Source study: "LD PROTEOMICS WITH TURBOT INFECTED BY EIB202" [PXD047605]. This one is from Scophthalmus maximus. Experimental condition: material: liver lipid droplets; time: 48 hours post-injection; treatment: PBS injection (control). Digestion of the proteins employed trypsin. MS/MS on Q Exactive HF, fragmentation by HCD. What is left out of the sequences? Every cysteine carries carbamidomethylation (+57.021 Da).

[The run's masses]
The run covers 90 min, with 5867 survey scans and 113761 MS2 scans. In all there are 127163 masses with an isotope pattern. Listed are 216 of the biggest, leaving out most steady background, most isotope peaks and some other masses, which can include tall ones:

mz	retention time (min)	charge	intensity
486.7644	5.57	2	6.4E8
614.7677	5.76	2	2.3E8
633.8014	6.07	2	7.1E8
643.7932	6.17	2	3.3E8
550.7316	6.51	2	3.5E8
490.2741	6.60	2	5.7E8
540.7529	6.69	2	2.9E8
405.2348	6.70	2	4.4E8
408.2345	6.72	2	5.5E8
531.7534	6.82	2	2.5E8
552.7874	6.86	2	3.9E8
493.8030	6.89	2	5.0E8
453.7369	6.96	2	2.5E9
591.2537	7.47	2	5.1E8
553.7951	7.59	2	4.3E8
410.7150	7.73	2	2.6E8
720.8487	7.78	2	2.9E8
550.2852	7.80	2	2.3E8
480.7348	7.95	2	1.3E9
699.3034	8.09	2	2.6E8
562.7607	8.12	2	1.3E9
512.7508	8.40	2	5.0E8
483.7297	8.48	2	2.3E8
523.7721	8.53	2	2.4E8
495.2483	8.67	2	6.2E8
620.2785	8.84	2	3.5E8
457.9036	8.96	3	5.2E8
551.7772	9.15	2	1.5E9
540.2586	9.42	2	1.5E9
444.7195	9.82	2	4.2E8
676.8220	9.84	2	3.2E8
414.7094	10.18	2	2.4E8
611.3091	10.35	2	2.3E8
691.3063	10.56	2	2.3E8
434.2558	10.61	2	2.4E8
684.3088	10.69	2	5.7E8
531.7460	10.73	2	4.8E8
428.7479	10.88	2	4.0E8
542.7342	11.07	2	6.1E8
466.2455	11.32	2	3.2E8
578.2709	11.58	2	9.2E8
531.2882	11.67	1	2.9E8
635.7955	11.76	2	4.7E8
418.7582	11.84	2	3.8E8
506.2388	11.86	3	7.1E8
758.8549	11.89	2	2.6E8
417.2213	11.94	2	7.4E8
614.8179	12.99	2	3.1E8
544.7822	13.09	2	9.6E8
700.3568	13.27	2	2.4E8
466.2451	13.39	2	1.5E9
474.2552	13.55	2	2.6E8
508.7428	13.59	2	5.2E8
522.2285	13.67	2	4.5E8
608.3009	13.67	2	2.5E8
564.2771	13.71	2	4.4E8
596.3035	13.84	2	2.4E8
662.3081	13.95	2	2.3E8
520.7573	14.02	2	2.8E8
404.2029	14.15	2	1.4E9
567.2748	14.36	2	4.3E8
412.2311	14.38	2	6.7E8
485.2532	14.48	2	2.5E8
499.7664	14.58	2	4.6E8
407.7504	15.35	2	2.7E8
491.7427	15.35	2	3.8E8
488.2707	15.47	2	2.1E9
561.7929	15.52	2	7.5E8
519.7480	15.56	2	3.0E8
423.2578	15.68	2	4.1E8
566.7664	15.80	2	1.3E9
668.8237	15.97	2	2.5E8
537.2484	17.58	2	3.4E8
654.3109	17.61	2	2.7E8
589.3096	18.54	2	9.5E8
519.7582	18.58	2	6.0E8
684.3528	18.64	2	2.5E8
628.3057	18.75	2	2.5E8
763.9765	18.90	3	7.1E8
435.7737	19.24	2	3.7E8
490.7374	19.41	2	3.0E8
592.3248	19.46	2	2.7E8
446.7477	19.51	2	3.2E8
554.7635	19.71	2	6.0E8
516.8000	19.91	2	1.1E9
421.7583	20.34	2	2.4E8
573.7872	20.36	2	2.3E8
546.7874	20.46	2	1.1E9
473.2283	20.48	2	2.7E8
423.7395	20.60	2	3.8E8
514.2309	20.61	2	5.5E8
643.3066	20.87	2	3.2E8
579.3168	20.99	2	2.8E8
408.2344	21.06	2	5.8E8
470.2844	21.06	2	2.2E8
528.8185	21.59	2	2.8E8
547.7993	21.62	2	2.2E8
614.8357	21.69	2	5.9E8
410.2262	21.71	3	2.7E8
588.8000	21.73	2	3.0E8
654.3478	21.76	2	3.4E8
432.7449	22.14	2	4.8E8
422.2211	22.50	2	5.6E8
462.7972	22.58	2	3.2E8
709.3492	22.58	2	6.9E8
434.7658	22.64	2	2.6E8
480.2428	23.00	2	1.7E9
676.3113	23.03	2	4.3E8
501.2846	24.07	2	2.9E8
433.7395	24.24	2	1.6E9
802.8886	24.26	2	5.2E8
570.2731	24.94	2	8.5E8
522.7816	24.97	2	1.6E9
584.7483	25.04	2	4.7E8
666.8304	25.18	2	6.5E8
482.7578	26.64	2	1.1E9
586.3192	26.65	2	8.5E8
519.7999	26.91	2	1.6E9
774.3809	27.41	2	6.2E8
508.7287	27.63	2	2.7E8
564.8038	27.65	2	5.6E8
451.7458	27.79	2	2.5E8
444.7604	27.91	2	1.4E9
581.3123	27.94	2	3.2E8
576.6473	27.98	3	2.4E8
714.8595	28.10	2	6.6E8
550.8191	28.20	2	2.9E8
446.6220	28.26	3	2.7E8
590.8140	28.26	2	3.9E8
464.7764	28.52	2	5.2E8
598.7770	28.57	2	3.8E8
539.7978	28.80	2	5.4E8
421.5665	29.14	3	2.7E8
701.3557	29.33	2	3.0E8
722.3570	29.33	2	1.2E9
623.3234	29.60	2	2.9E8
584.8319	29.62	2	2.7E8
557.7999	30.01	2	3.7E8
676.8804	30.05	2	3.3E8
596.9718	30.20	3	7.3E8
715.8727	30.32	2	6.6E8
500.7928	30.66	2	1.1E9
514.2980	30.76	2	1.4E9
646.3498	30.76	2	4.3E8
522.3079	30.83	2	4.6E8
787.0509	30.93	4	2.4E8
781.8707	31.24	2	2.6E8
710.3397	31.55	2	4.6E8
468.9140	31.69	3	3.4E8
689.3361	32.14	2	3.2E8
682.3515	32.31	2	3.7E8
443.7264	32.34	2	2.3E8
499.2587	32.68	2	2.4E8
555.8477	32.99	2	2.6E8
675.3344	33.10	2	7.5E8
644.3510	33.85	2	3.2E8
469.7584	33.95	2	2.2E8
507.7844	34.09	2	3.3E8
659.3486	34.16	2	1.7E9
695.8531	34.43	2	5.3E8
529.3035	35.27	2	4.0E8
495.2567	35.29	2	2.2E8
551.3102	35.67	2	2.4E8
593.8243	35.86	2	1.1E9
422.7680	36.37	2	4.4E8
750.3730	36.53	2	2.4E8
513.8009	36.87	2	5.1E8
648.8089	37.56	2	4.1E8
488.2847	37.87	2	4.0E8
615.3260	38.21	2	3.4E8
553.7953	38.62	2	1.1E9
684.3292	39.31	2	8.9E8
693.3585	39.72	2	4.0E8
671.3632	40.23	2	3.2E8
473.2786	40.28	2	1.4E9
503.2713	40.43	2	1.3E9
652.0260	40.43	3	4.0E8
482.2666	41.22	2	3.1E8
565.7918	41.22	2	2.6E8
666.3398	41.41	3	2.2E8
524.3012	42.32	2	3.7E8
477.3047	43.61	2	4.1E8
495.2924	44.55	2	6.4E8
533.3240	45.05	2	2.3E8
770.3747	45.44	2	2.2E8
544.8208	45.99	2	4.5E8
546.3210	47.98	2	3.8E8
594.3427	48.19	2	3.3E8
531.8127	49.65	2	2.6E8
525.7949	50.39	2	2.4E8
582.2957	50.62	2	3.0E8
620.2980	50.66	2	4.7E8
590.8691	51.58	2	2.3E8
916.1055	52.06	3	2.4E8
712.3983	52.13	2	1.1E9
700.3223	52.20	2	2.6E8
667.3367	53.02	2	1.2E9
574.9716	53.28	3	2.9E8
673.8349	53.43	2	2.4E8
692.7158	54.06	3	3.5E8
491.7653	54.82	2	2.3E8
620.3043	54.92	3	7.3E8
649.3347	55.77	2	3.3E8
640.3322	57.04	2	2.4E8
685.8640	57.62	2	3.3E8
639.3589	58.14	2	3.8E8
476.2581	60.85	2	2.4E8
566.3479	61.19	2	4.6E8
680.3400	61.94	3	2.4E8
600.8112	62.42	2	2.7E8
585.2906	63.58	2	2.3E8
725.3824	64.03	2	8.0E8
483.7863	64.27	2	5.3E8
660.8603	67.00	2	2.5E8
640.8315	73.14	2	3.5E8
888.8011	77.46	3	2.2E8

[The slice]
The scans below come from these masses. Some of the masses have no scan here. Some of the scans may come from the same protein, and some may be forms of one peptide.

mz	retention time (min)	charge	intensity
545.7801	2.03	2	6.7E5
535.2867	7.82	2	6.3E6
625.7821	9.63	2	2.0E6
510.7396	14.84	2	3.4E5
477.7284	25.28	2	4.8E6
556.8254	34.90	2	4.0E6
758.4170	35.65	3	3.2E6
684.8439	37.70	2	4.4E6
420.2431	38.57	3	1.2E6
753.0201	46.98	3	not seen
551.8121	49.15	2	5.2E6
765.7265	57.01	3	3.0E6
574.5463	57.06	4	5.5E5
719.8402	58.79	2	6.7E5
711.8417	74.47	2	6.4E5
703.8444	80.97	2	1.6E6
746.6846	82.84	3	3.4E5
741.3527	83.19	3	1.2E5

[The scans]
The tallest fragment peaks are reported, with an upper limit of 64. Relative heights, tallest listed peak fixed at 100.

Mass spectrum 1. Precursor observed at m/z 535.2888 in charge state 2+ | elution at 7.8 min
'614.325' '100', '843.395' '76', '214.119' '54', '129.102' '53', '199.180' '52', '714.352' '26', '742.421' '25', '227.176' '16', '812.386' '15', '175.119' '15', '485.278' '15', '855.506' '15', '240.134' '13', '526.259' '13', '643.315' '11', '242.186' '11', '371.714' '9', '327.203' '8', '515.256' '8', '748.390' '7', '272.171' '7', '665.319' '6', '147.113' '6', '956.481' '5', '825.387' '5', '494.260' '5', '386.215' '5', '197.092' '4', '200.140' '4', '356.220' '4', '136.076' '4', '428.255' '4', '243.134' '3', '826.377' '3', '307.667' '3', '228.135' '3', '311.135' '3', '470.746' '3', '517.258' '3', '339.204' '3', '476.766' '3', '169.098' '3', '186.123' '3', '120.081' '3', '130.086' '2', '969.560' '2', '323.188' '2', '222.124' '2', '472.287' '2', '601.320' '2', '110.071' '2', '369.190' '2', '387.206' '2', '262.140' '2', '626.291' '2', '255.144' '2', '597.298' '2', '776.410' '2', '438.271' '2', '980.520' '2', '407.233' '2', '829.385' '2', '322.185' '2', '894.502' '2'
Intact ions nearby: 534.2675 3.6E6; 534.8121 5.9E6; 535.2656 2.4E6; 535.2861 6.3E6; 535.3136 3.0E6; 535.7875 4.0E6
Interpretation: LIEAQENPR, good
Explained peaks: 175.119 (y1); 272.171 (y2); 386.215 (y3); 515.256 (y4); 643.315 (y5); 714.352 (y6); 843.395 (y7); 956.481 (y8); 227.176 (b2); 356.220 (b3); 255.144 (y2-NH3); 369.190 (y3-NH3); 626.291 (y5-NH3); 825.387 (y7-H2O); 199.180 (a2)

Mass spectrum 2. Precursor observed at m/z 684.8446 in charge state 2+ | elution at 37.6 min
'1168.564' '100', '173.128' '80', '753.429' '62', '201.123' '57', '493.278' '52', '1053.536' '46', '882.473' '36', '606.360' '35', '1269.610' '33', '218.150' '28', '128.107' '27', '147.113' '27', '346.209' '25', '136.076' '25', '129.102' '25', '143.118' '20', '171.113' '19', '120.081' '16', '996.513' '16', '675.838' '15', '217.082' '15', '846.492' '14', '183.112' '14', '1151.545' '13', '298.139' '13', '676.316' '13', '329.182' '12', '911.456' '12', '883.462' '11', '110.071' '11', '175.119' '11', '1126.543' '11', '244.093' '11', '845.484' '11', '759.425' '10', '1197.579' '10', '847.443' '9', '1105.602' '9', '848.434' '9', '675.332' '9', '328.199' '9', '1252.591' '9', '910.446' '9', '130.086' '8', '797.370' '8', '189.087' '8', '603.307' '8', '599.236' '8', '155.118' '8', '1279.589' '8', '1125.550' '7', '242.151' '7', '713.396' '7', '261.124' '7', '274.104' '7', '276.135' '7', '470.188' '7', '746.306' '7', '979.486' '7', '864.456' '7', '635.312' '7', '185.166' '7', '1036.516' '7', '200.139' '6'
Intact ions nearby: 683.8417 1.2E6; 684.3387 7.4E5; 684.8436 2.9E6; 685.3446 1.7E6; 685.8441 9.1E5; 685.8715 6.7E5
Interpretation: VTDGNEFLFQAK, firm
Explained peaks: 147.113 (y1); 218.150 (y2); 346.209 (y3); 493.278 (y4); 606.360 (y5); 753.429 (y6); 882.473 (y7); 996.513 (y8); 1053.536 (y9); 1168.564 (y10); 1269.610 (y11); 635.312 (y11++); 201.123 (b2); 1151.545 (b10); 129.102 (y1-H2O); 130.086 (y1-NH3); 200.139 (y2-H2O); 328.199 (y3-H2O); 329.182 (y3-NH3); 864.456 (y7-H2O); 979.486 (y8-NH3); 1036.516 (y9-NH3); 1252.591 (y11-NH3); 183.112 (b2-H2O); 298.139 (b3-H2O); 470.188 (b5-NH3); 599.236 (b6-NH3); 746.306 (b7-NH3); 173.128 (a2); 675.838 (prec-H2O++); 189.087 (int(TD-CO)); 217.082 (int(TD)); 244.093 (int(NE)); 274.104 (int(TDG)); 276.135 (int(FQ)); 120.081 (imm(F))

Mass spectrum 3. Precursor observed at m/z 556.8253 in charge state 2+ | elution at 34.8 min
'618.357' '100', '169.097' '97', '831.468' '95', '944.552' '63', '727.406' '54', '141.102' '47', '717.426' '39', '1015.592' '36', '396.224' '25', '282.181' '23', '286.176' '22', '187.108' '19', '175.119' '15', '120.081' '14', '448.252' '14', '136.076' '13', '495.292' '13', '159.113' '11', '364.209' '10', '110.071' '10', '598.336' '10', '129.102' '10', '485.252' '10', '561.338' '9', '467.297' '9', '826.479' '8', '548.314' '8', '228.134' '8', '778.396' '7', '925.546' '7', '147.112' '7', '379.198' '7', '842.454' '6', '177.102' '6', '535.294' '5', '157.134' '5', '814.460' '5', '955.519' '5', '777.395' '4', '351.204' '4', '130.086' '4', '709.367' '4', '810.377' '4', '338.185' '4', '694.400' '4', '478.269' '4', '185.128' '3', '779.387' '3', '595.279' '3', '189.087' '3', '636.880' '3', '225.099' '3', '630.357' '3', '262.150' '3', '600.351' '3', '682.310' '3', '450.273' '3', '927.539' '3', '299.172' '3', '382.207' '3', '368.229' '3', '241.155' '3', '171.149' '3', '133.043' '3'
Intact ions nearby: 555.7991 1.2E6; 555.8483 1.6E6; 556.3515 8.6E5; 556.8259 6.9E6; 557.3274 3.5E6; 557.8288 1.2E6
Interpretation: unknown

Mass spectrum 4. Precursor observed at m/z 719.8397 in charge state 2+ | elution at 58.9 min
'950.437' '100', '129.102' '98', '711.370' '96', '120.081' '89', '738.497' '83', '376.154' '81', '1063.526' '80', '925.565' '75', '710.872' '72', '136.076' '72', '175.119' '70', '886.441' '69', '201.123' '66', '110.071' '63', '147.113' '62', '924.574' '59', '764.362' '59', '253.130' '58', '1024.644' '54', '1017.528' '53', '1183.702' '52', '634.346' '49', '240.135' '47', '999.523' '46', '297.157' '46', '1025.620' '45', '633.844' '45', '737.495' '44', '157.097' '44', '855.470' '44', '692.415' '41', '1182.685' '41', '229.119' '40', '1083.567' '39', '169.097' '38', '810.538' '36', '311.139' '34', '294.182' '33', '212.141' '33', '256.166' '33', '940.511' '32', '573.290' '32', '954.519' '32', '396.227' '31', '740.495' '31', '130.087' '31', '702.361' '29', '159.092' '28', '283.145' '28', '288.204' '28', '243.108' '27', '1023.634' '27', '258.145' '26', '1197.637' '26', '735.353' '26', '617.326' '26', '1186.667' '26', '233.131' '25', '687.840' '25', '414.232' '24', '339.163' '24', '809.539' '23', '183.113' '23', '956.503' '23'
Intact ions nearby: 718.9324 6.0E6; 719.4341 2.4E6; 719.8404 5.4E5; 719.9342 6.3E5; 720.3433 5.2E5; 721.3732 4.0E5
Interpretation: DLM[Oxidation]LWM[Oxidation]DDVIR, firm
Explained peaks: 175.119 (y1); 288.204 (y2); 617.326 (y5); 764.362 (y6); 950.437 (y7); 1063.526 (y8); 229.119 (b2); 376.154 (b3); 886.441 (y7-CH4SO); 999.523 (y8-CH4SO); 201.123 (a2); 687.840 (prec-CH4SO++); 159.092 (imm(W))

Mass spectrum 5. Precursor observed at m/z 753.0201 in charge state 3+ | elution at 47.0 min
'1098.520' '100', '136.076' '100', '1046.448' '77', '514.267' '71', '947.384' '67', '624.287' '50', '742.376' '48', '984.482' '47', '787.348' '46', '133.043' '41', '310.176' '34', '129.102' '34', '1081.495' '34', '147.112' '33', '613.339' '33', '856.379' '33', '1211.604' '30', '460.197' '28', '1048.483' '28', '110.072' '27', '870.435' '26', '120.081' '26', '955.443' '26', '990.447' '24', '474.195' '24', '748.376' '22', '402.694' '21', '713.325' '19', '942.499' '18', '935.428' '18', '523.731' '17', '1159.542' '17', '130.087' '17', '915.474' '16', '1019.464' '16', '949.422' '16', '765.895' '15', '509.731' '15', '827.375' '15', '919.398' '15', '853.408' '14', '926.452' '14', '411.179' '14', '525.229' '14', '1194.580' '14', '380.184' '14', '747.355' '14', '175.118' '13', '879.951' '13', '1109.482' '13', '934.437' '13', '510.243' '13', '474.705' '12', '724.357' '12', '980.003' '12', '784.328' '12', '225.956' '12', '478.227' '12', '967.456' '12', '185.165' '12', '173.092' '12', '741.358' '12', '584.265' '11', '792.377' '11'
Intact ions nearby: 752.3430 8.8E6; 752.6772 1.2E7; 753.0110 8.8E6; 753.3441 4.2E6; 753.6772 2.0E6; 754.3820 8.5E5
Interpretation: SWHNVYCVINNQEVGFYK, firm
Explained peaks: 147.112 (y1); 310.176 (y2); 514.267 (y4); 613.339 (y5); 742.376 (y6); 870.435 (y7); 984.482 (y8); 1098.520 (y9); 1211.604 (y10); 411.179 (b3); 525.229 (b4); 624.287 (b5); 787.348 (b6); 947.384 (b7); 474.195 (b7++); 1046.448 (b8); 523.731 (b8++); 1159.542 (b9); 129.102 (y1-H2O); 130.087 (y1-NH3); 724.357 (y6-H2O); 853.408 (y7-NH3); 967.456 (y8-NH3); 1081.495 (y9-NH3); 1194.580 (y10-NH3); 747.355 (prec-NH3+++); 110.072 (imm(H)); 120.081 (imm(F)); 133.043 (imm(C(cam))); 136.076 (imm(Y))

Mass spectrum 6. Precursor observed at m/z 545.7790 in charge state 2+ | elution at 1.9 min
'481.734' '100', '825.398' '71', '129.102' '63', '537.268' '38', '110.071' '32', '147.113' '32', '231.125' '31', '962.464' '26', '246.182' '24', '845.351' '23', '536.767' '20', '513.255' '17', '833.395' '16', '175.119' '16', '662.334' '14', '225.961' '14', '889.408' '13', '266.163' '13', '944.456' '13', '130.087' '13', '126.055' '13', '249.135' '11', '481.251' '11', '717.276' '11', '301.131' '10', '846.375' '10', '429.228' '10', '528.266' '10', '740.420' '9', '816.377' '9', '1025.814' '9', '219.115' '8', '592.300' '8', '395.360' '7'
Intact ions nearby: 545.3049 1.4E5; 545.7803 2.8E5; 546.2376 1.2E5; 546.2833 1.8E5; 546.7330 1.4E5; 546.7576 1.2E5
Interpretation: KHYASEEVK, firm
Explained peaks: 147.113 (y1); 246.182 (y2); 662.334 (y6); 825.398 (y7); 962.464 (y8); 481.734 (y8++); 266.163 (b2); 429.228 (b3); 944.456 (b8); 129.102 (y1-H2O); 130.087 (y1-NH3); 249.135 (b2-NH3); 536.767 (prec-H2O++); 537.268 (prec-NH3++); 301.131 (int(HY)); 110.071 (imm(H))

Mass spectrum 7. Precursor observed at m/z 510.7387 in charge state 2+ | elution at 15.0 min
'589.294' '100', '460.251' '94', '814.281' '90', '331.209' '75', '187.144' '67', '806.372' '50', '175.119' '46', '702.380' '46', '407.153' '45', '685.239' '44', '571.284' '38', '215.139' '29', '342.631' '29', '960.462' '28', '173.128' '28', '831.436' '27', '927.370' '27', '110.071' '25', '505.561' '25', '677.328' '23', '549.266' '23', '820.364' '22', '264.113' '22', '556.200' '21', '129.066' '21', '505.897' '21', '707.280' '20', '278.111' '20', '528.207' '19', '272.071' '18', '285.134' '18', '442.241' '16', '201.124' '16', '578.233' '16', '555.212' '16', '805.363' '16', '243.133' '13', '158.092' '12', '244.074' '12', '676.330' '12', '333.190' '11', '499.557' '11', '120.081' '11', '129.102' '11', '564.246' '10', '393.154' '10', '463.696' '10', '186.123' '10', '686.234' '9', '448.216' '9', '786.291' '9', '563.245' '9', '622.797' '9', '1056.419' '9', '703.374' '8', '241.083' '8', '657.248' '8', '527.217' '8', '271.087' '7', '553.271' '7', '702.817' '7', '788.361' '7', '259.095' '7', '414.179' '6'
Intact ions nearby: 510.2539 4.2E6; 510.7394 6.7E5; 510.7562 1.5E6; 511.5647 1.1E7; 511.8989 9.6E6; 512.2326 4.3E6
Interpretation: SLLEACDGR, tentative
Explained peaks: 175.119 (y1); 578.233 (y5); 707.280 (y6); 820.364 (y7); 201.124 (b2); 158.092 (y1-NH3); 173.128 (a2)
Probably mixed in: QCFHEELEEGVR, charge 3, m/z 511.56; its peaks: 331.209 (y3); 460.251 (y4); 589.294 (y5); 702.380 (y6); 960.462 (y8)

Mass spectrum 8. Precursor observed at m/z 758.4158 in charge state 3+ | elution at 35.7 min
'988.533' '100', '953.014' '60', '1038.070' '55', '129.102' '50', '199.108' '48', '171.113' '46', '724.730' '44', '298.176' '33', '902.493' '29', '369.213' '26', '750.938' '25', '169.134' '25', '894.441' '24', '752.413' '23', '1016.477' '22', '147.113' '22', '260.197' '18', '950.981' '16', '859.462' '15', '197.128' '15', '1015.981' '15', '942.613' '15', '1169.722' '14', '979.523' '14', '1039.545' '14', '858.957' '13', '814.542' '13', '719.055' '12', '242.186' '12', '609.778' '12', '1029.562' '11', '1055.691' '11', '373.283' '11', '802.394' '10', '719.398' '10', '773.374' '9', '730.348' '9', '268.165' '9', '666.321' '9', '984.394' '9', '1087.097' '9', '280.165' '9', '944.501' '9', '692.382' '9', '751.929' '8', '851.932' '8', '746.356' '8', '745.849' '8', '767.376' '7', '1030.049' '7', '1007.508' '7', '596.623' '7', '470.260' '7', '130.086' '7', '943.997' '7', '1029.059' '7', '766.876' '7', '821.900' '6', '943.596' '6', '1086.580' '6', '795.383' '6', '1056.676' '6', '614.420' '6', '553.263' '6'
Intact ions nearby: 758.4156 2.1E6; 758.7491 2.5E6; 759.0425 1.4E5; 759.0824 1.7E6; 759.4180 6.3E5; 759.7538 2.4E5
Interpretation: TPVATSTDHGHNLQTVQLLIK, firm
Explained peaks: 147.113 (y1); 260.197 (y2); 373.283 (y3); 614.420 (y5); 814.542 (y7); 942.613 (y8); 1055.691 (y9); 1169.722 (y10); 750.938 (y13++); 902.493 (y16++); 953.014 (y17++); 988.533 (y18++); 1038.070 (y19++); 692.382 (y19+++); 1086.580 (y20++); 724.730 (y20+++); 199.108 (b2); 298.176 (b3); 369.213 (b4); 470.260 (b5); 773.374 (b8); 609.778 (b12++); 666.321 (b13++); 730.348 (b14++); 894.441 (b17++); 950.981 (b18++); 1007.508 (b19++); 129.102 (y1-H2O); 130.086 (y1-NH3); 242.186 (y2-H2O); 943.997 (y17-H2O++); 944.501 (y17-NH3++); 979.523 (y18-H2O++); 1029.059 (y19-H2O++); 1029.562 (y19-NH3++); 280.165 (b3-H2O); 821.900 (b16-NH3++); 171.113 (a2); 752.413 (prec-H2O+++); 169.134 (int(PV-CO)); 197.128 (int(PV)); 268.165 (int(PVA))

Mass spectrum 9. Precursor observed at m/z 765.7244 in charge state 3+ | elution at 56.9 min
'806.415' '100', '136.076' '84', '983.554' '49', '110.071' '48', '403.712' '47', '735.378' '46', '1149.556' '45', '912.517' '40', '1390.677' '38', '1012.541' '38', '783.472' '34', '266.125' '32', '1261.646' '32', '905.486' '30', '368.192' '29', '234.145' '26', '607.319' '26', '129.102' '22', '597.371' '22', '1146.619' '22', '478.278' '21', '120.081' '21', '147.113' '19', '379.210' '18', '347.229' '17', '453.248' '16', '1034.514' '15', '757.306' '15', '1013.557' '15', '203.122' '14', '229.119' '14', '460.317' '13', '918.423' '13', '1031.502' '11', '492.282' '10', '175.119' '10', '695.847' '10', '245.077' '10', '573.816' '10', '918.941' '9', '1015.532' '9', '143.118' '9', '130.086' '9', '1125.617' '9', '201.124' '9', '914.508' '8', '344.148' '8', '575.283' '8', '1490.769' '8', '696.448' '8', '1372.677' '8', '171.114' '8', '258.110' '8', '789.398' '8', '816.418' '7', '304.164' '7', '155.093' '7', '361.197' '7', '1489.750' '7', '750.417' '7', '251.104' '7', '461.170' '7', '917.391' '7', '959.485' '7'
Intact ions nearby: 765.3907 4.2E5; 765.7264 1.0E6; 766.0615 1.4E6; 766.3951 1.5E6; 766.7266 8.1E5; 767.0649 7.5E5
Interpretation: HQIVEQAVEDYAESVHLLSK, firm
Explained peaks: 147.113 (y1); 234.145 (y2); 347.229 (y3); 460.317 (y4); 597.371 (y5); 696.448 (y6); 783.472 (y7); 912.517 (y8); 983.554 (y9); 492.282 (y9++); 1146.619 (y10); 573.816 (y10++); 1261.646 (y11); 1390.677 (y12); 695.847 (y12++); 1489.750 (y13); 1015.532 (y18++); 266.125 (b2); 379.210 (b3); 478.278 (b4); 607.319 (b5); 304.164 (b5++); 735.378 (b6); 368.192 (b6++); 806.415 (b7); 403.712 (b7++); 905.486 (b8); 453.248 (b8++); 1034.514 (b9); 1149.556 (b10); 575.283 (b10++); 918.423 (b16++); 1031.502 (b18++); 129.102 (y1-H2O); 130.086 (y1-NH3); 1372.677 (y12-H2O); 361.197 (b3-H2O); 789.398 (b7-NH3); 143.118 (int(AV-CO)); 171.114 (int(AV)); 201.124 (int(LS)); 229.119 (int(VE)); 245.077 (int(ED)); 258.110 (int(EQ)); 344.148 (int(VED)); 110.071 (imm(H)); 136.076 (imm(Y))

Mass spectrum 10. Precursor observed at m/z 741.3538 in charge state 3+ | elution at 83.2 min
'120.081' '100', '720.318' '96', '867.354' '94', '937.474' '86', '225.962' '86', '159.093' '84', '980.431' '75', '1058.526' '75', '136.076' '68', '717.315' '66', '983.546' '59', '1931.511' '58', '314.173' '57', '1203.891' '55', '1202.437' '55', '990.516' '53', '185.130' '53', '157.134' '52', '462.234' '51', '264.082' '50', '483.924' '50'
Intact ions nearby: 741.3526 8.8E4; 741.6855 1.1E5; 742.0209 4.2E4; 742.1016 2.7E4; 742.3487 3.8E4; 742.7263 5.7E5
Interpretation: LAELQELWMQLM[Oxidation]EEAESR, good
Explained peaks: 462.234 (y4); 720.318 (y6); 867.354 (y7); 980.431 (y8); 185.130 (b2); 314.173 (b3); 157.134 (a2); 159.093 (imm(W))

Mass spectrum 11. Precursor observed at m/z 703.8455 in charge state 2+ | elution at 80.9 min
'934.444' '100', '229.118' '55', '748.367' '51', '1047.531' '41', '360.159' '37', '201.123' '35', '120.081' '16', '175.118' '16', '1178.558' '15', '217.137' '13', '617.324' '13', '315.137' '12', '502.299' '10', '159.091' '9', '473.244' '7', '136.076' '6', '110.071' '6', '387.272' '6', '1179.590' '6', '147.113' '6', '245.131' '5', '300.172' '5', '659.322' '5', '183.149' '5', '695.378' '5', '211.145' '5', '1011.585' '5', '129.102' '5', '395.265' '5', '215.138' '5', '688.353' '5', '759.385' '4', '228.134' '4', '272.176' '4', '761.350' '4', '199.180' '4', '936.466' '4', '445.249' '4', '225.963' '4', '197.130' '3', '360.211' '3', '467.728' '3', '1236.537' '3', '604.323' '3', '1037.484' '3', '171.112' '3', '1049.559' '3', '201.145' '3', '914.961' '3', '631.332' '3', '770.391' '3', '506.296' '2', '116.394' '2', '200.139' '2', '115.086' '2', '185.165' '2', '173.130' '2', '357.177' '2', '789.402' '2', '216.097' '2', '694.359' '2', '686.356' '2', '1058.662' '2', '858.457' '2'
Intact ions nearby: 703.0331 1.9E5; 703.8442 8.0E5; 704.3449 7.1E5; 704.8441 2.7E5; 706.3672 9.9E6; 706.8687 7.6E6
Relative to scan 4, the neutral mass is about 31.99 Da lighter. Recurring here: that scan's b2, y1 and y5.
Interpretation: DLMLWMDDVIR, firm
Explained peaks: 175.118 (y1); 387.272 (y3); 502.299 (y4); 617.324 (y5); 748.367 (y6); 934.444 (y7); 467.728 (y7++); 1047.531 (y8); 229.118 (b2); 360.159 (b3); 473.244 (b4); 659.322 (b5); 201.123 (a2); 445.249 (a4); 631.332 (a5); 217.137 (int(LM-CO)); 245.131 (int(LM)); 272.176 (int(LW-CO)); 300.172 (int(LW)); 159.091 (imm(W))

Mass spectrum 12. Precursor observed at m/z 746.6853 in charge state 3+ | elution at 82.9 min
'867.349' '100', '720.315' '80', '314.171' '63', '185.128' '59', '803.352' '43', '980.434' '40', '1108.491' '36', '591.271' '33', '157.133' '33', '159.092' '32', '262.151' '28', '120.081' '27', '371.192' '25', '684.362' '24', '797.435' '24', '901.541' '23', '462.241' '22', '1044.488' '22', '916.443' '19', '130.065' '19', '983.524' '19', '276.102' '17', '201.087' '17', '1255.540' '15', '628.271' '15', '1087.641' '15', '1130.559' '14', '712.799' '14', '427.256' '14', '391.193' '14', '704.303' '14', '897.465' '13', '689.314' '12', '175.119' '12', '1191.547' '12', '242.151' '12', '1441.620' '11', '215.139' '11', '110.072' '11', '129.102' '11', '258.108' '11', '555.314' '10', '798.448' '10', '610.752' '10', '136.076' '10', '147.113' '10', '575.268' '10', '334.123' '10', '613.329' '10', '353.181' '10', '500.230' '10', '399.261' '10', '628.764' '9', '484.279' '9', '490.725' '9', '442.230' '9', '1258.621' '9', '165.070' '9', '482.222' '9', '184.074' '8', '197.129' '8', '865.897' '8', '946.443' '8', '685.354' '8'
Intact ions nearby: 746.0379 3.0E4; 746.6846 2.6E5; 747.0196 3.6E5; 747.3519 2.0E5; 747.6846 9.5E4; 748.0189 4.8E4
Relative to scan 10, this peptide measures about 15.99 Da heavier. The peaks in common include that scan's b2, b3, y6, y7 and y8.
Interpretation: LAELQELWM[Oxidation]QLM[Oxidation]EEAESR, firm
Explained peaks: 175.119 (y1); 262.151 (y2); 391.193 (y3); 591.271 (y5); 720.315 (y6); 867.349 (y7); 980.434 (y8); 490.725 (y8++); 1108.491 (y9); 1255.540 (y10); 628.271 (y10++); 1441.620 (y11); 185.128 (b2); 314.171 (b3); 427.256 (b4); 555.314 (b5); 684.362 (b6); 797.435 (b7); 983.524 (b8); 1130.559 (b9); 1258.621 (b10); 803.352 (y7-CH4SO); 916.443 (y8-CH4SO); 712.799 (y11-NH3++); 157.133 (a2); 399.261 (a4); 201.087 (int(AE)); 242.151 (int(LQ)); 258.108 (int(QE)); 276.102 (int(M[Oxidation]Q)); 334.123 (int(WM[Oxidation])); 353.181 (int(ELQ-H2O)); 371.192 (int(ELQ)); 442.230 (int(AELQ)); 484.279 (int(LQEL)); 575.268 (int(LWM[Oxidation]Q)); 159.092 (imm(W))

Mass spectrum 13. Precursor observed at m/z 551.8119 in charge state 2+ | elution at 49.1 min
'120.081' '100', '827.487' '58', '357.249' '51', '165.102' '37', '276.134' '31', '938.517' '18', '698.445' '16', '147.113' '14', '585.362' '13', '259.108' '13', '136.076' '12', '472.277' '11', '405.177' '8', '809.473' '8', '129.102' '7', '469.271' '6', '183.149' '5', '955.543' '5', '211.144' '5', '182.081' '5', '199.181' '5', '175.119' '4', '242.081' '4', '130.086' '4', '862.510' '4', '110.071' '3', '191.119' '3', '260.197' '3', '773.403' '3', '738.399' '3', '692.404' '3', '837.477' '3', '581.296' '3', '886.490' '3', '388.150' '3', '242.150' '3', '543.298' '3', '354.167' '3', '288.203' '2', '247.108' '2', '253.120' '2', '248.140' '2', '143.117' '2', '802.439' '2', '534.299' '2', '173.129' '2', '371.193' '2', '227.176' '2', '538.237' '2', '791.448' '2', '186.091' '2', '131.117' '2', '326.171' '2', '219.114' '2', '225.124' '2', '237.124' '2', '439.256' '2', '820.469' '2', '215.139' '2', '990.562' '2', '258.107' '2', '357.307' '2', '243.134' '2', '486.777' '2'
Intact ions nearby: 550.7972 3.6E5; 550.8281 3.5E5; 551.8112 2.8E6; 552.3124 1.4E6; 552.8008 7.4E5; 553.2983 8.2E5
Interpretation: FQELLDPLK, firm
Explained peaks: 147.113 (y1); 260.197 (y2); 357.249 (y3); 472.277 (y4); 585.362 (y5); 698.445 (y6); 827.487 (y7); 955.543 (y8); 276.134 (b2); 405.177 (b3); 129.102 (y1-H2O); 130.086 (y1-NH3); 809.473 (y7-H2O); 469.271 (y8-H2O++); 259.108 (b2-NH3); 388.150 (b3-NH3); 248.140 (a2); 543.298 (prec-NH3++); 183.149 (int(PL-CO)); 199.181 (int(LL-CO)); 211.144 (int(PL)); 215.139 (int(EL-CO)); 225.124 (int(EL-H2O)); 227.176 (int(LL)); 243.134 (int(EL)); 258.107 (int(QE)); 326.171 (int(LDP)); 371.193 (int(QEL)); 439.256 (int(LLDP)); 120.081 (imm(F))

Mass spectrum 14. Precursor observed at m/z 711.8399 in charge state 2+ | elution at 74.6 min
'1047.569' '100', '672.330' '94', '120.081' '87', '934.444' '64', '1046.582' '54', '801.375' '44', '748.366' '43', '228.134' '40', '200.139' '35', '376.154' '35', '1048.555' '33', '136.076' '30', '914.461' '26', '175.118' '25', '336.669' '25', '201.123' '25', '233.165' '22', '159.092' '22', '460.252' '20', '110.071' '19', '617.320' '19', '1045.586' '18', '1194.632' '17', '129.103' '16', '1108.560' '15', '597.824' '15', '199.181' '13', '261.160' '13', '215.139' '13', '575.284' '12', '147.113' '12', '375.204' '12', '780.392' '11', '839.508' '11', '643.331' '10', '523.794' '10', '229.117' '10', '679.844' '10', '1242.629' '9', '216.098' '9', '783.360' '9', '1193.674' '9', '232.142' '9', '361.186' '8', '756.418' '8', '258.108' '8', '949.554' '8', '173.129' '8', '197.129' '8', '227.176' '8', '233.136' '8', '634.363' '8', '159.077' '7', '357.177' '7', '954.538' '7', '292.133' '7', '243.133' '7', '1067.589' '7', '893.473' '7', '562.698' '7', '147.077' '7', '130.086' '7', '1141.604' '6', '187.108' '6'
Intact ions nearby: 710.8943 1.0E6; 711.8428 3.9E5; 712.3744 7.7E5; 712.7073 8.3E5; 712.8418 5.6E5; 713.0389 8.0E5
Compared with scan 4, this peptide measures about 16.00 Da lighter. Recurring here: that scan's b2, b3, y1 and y5. Moved by the same mass: scan 4's y6 to 748.366, y7 to 934.444.
Interpretation: DLM[Oxidation]LWMDDVIR, firm
Explained peaks: 175.118 (y1); 617.320 (y5); 748.366 (y6); 934.444 (y7); 229.117 (b2); 376.154 (b3); 201.123 (a2); 679.844 (prec-CH4SO++); 159.092 (imm(W))
Probably mixed in: FLEVQYITGGLIEPDVEGR, charge 3, m/z 712.38; its peaks: 232.142 (y2); 261.160 (b2); 460.252 (y4); 672.330 (y6); 780.392 (b6); 801.375 (y7); 893.473 (b7); 914.461 (y8); 1108.560 (b10); 1242.629 (y12)

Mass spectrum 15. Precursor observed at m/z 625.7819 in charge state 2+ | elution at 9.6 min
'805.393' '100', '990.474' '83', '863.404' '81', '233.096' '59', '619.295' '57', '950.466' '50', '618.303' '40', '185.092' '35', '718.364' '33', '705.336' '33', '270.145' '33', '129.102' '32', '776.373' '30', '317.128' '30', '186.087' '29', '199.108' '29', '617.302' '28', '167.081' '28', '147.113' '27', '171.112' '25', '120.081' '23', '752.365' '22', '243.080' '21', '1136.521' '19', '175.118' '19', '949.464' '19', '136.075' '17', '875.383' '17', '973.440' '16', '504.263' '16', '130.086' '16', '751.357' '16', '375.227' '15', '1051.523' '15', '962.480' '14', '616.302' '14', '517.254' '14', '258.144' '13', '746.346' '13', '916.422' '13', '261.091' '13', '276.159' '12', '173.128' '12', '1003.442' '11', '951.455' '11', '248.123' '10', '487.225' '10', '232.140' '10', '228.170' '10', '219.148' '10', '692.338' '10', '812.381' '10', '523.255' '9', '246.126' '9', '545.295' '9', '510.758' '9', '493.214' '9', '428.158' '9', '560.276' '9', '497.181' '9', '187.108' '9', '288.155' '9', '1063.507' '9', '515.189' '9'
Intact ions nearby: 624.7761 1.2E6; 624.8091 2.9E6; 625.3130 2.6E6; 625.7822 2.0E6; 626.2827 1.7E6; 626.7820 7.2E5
Interpretation: EMGQSVDEVEK, firm
Explained peaks: 147.113 (y1); 276.159 (y2); 375.227 (y3); 504.263 (y4); 619.295 (y5); 718.364 (y6); 805.393 (y7); 990.474 (y9); 261.091 (b2); 129.102 (y1-H2O); 130.086 (y1-NH3); 258.144 (y2-H2O); 916.422 (y8-NH3); 973.440 (y9-NH3); 487.225 (y9-NH3++); 243.080 (b2-H2O); 428.158 (b4-H2O); 515.189 (b5-H2O); 233.096 (a2); 317.128 (int(MGQ))

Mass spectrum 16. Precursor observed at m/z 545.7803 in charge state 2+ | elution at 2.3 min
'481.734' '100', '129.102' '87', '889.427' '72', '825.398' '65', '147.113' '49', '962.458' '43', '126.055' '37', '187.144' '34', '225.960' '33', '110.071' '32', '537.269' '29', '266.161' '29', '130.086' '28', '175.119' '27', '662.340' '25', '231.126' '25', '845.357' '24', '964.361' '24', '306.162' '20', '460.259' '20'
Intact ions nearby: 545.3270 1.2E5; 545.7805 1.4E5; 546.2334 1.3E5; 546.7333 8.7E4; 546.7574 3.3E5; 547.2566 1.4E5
Same precursor as scan 6 and at about the same time. Shared peaks include that scan's b2, y1, y6, y7, y8 and y8++.
Interpretation: KHYASEEVK, firm
Explained peaks: 147.113 (y1); 662.340 (y6); 825.398 (y7); 962.458 (y8); 481.734 (y8++); 266.161 (b2); 129.102 (y1-H2O); 130.086 (y1-NH3); 537.269 (prec-NH3++); 110.071 (imm(H))

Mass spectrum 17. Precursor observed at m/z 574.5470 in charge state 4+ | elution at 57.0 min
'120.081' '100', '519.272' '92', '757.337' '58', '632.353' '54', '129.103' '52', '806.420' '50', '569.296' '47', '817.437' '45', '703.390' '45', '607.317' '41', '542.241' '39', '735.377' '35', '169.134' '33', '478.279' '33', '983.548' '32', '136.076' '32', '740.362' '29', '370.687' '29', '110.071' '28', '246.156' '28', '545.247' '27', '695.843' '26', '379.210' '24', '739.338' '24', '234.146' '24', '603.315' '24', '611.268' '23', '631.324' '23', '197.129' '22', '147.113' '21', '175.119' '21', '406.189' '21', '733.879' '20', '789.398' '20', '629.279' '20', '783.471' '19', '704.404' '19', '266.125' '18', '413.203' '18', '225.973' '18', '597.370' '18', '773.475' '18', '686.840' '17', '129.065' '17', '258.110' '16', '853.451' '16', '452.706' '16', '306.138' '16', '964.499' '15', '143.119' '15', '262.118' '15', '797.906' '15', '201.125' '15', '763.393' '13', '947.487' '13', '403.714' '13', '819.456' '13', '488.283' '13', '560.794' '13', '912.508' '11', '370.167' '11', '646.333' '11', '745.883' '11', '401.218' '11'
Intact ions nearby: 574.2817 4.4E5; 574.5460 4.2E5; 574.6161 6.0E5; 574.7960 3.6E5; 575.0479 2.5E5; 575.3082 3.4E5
The same neutral mass as scan 9, in a different charge state and at about the same time. Shared peaks include that scan's b7++, y1, y2, y5, y7, y8, y9 and y12++.
Interpretation: HQIVEQAVEDYAESVHLLSK, firm
Explained peaks: 147.113 (y1); 234.146 (y2); 597.370 (y5); 783.471 (y7); 912.508 (y8); 983.548 (y9); 631.324 (y11++); 695.843 (y12++); 266.125 (b2); 379.210 (b3); 478.279 (b4); 607.317 (b5); 735.377 (b6); 806.420 (b7); 403.714 (b7++); 129.103 (y1-H2O); 686.840 (y12-H2O++); 789.398 (b7-NH3); 110.071 (imm(H)); 136.076 (imm(Y))

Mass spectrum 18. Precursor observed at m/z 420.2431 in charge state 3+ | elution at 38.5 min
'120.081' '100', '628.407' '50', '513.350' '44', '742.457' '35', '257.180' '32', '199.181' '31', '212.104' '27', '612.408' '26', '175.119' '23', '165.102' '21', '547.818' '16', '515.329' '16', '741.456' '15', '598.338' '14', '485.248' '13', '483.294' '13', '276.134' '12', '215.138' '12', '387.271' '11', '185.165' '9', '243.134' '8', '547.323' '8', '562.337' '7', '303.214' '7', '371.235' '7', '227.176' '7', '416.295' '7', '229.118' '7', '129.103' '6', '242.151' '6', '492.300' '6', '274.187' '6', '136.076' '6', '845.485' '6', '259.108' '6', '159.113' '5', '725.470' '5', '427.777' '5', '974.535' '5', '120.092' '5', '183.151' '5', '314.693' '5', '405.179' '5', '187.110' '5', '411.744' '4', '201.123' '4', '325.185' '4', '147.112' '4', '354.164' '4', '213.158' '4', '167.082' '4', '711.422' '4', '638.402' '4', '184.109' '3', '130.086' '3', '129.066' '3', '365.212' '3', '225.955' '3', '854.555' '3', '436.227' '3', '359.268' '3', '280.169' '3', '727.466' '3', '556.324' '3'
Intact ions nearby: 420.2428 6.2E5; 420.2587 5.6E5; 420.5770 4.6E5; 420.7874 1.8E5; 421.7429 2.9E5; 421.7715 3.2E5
Relative to scan 13, this peptide measures about 156.10 Da heavier. Recurring here: scan 13's b2 and b3. Shifted by that mass: that scan's y1 to 303.214 (y2 here), y2 to 416.295 (y3 here), y3 to 513.350 (y4 here), y5 to 741.456 (y6 here), y6 to 854.555 (y7 here).
Interpretation: FQELLDPLKR, firm
Explained peaks: 175.119 (y1); 303.214 (y2); 416.295 (y3); 513.350 (y4); 257.180 (y4++); 314.693 (y5++); 741.456 (y6); 371.235 (y6++); 854.555 (y7); 427.777 (y7++); 492.300 (y8++); 556.324 (y9++); 276.134 (b2); 405.179 (b3); 483.294 (y8-H2O++); 547.323 (y9-H2O++); 547.818 (y9-NH3++); 259.108 (b2-NH3); 199.181 (int(LL-CO)); 201.123 (int(LD-CO)); 215.138 (int(EL-CO)); 227.176 (int(LL)); 229.118 (int(LD)); 243.134 (int(EL)); 120.081 (imm(F))

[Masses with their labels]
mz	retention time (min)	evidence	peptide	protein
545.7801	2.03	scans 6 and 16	KHYASEEVK	Spectrin beta chain (A0A2U9BN63)
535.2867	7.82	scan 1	LIEAQENPR	Spectrin beta chain (A0A2U9BN63)
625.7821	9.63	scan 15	EMGQSVDEVEK	Spectrin beta chain (A0A2U9BN63)
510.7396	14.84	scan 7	SLLEACDGR (uncertain)	Spectrin beta chain (A0A2U9BN63), if the peptide is right
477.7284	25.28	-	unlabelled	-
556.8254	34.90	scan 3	unlabelled	-
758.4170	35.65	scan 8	TPVATSTDHGHNLQTVQLLIK	Spectrin beta chain (A0A2U9BN63)
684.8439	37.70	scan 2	VTDGNEFLFQAK	Spectrin beta chain (A0A2U9BN63)
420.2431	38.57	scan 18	FQELLDPLKR	Spectrin beta chain (A0A2U9BN63)
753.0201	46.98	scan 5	SWHNVYCVINNQEVGFYK	Spectrin beta chain (A0A2U9BN63)
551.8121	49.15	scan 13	FQELLDPLK	Spectrin beta chain (A0A2U9BN63)
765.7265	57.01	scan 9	HQIVEQAVEDYAESVHLLSK	Spectrin beta chain (A0A2U9BN63)
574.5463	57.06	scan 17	HQIVEQAVEDYAESVHLLSK	Spectrin beta chain (A0A2U9BN63)
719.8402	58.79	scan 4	DLM[Oxidation]LWM[Oxidation]DDVIR	Spectrin beta chain (A0A2U9BN63)
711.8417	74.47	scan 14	DLM[Oxidation]LWMDDVIR	Spectrin beta chain (A0A2U9BN63)
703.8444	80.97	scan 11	DLMLWMDDVIR	Spectrin beta chain (A0A2U9BN63)
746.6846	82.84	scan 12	LAELQELWM[Oxidation]QLM[Oxidation]EEAESR	Spectrin beta chain (A0A2U9BN63)
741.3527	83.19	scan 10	LAELQELWMQLM[Oxidation]EEAESR	Spectrin beta chain (A0A2U9BN63)

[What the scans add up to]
- Scans 1, 2, 4, 5, 6, 8, 9, 10, 11, 12, 13, 14, 15, 16, 17 and 18: 11 peptides of Spectrin beta chain (SMAX5B_021566, A0A2U9BN63). These scans cover residues 1552-1561, 1590-1610, 1651-1668, 1718-1737, 2006-2025, 2065-2073, 2128-2138, 2292-2309 and 2350-2361 of its 2424 residues. Scan 7 may belong here too.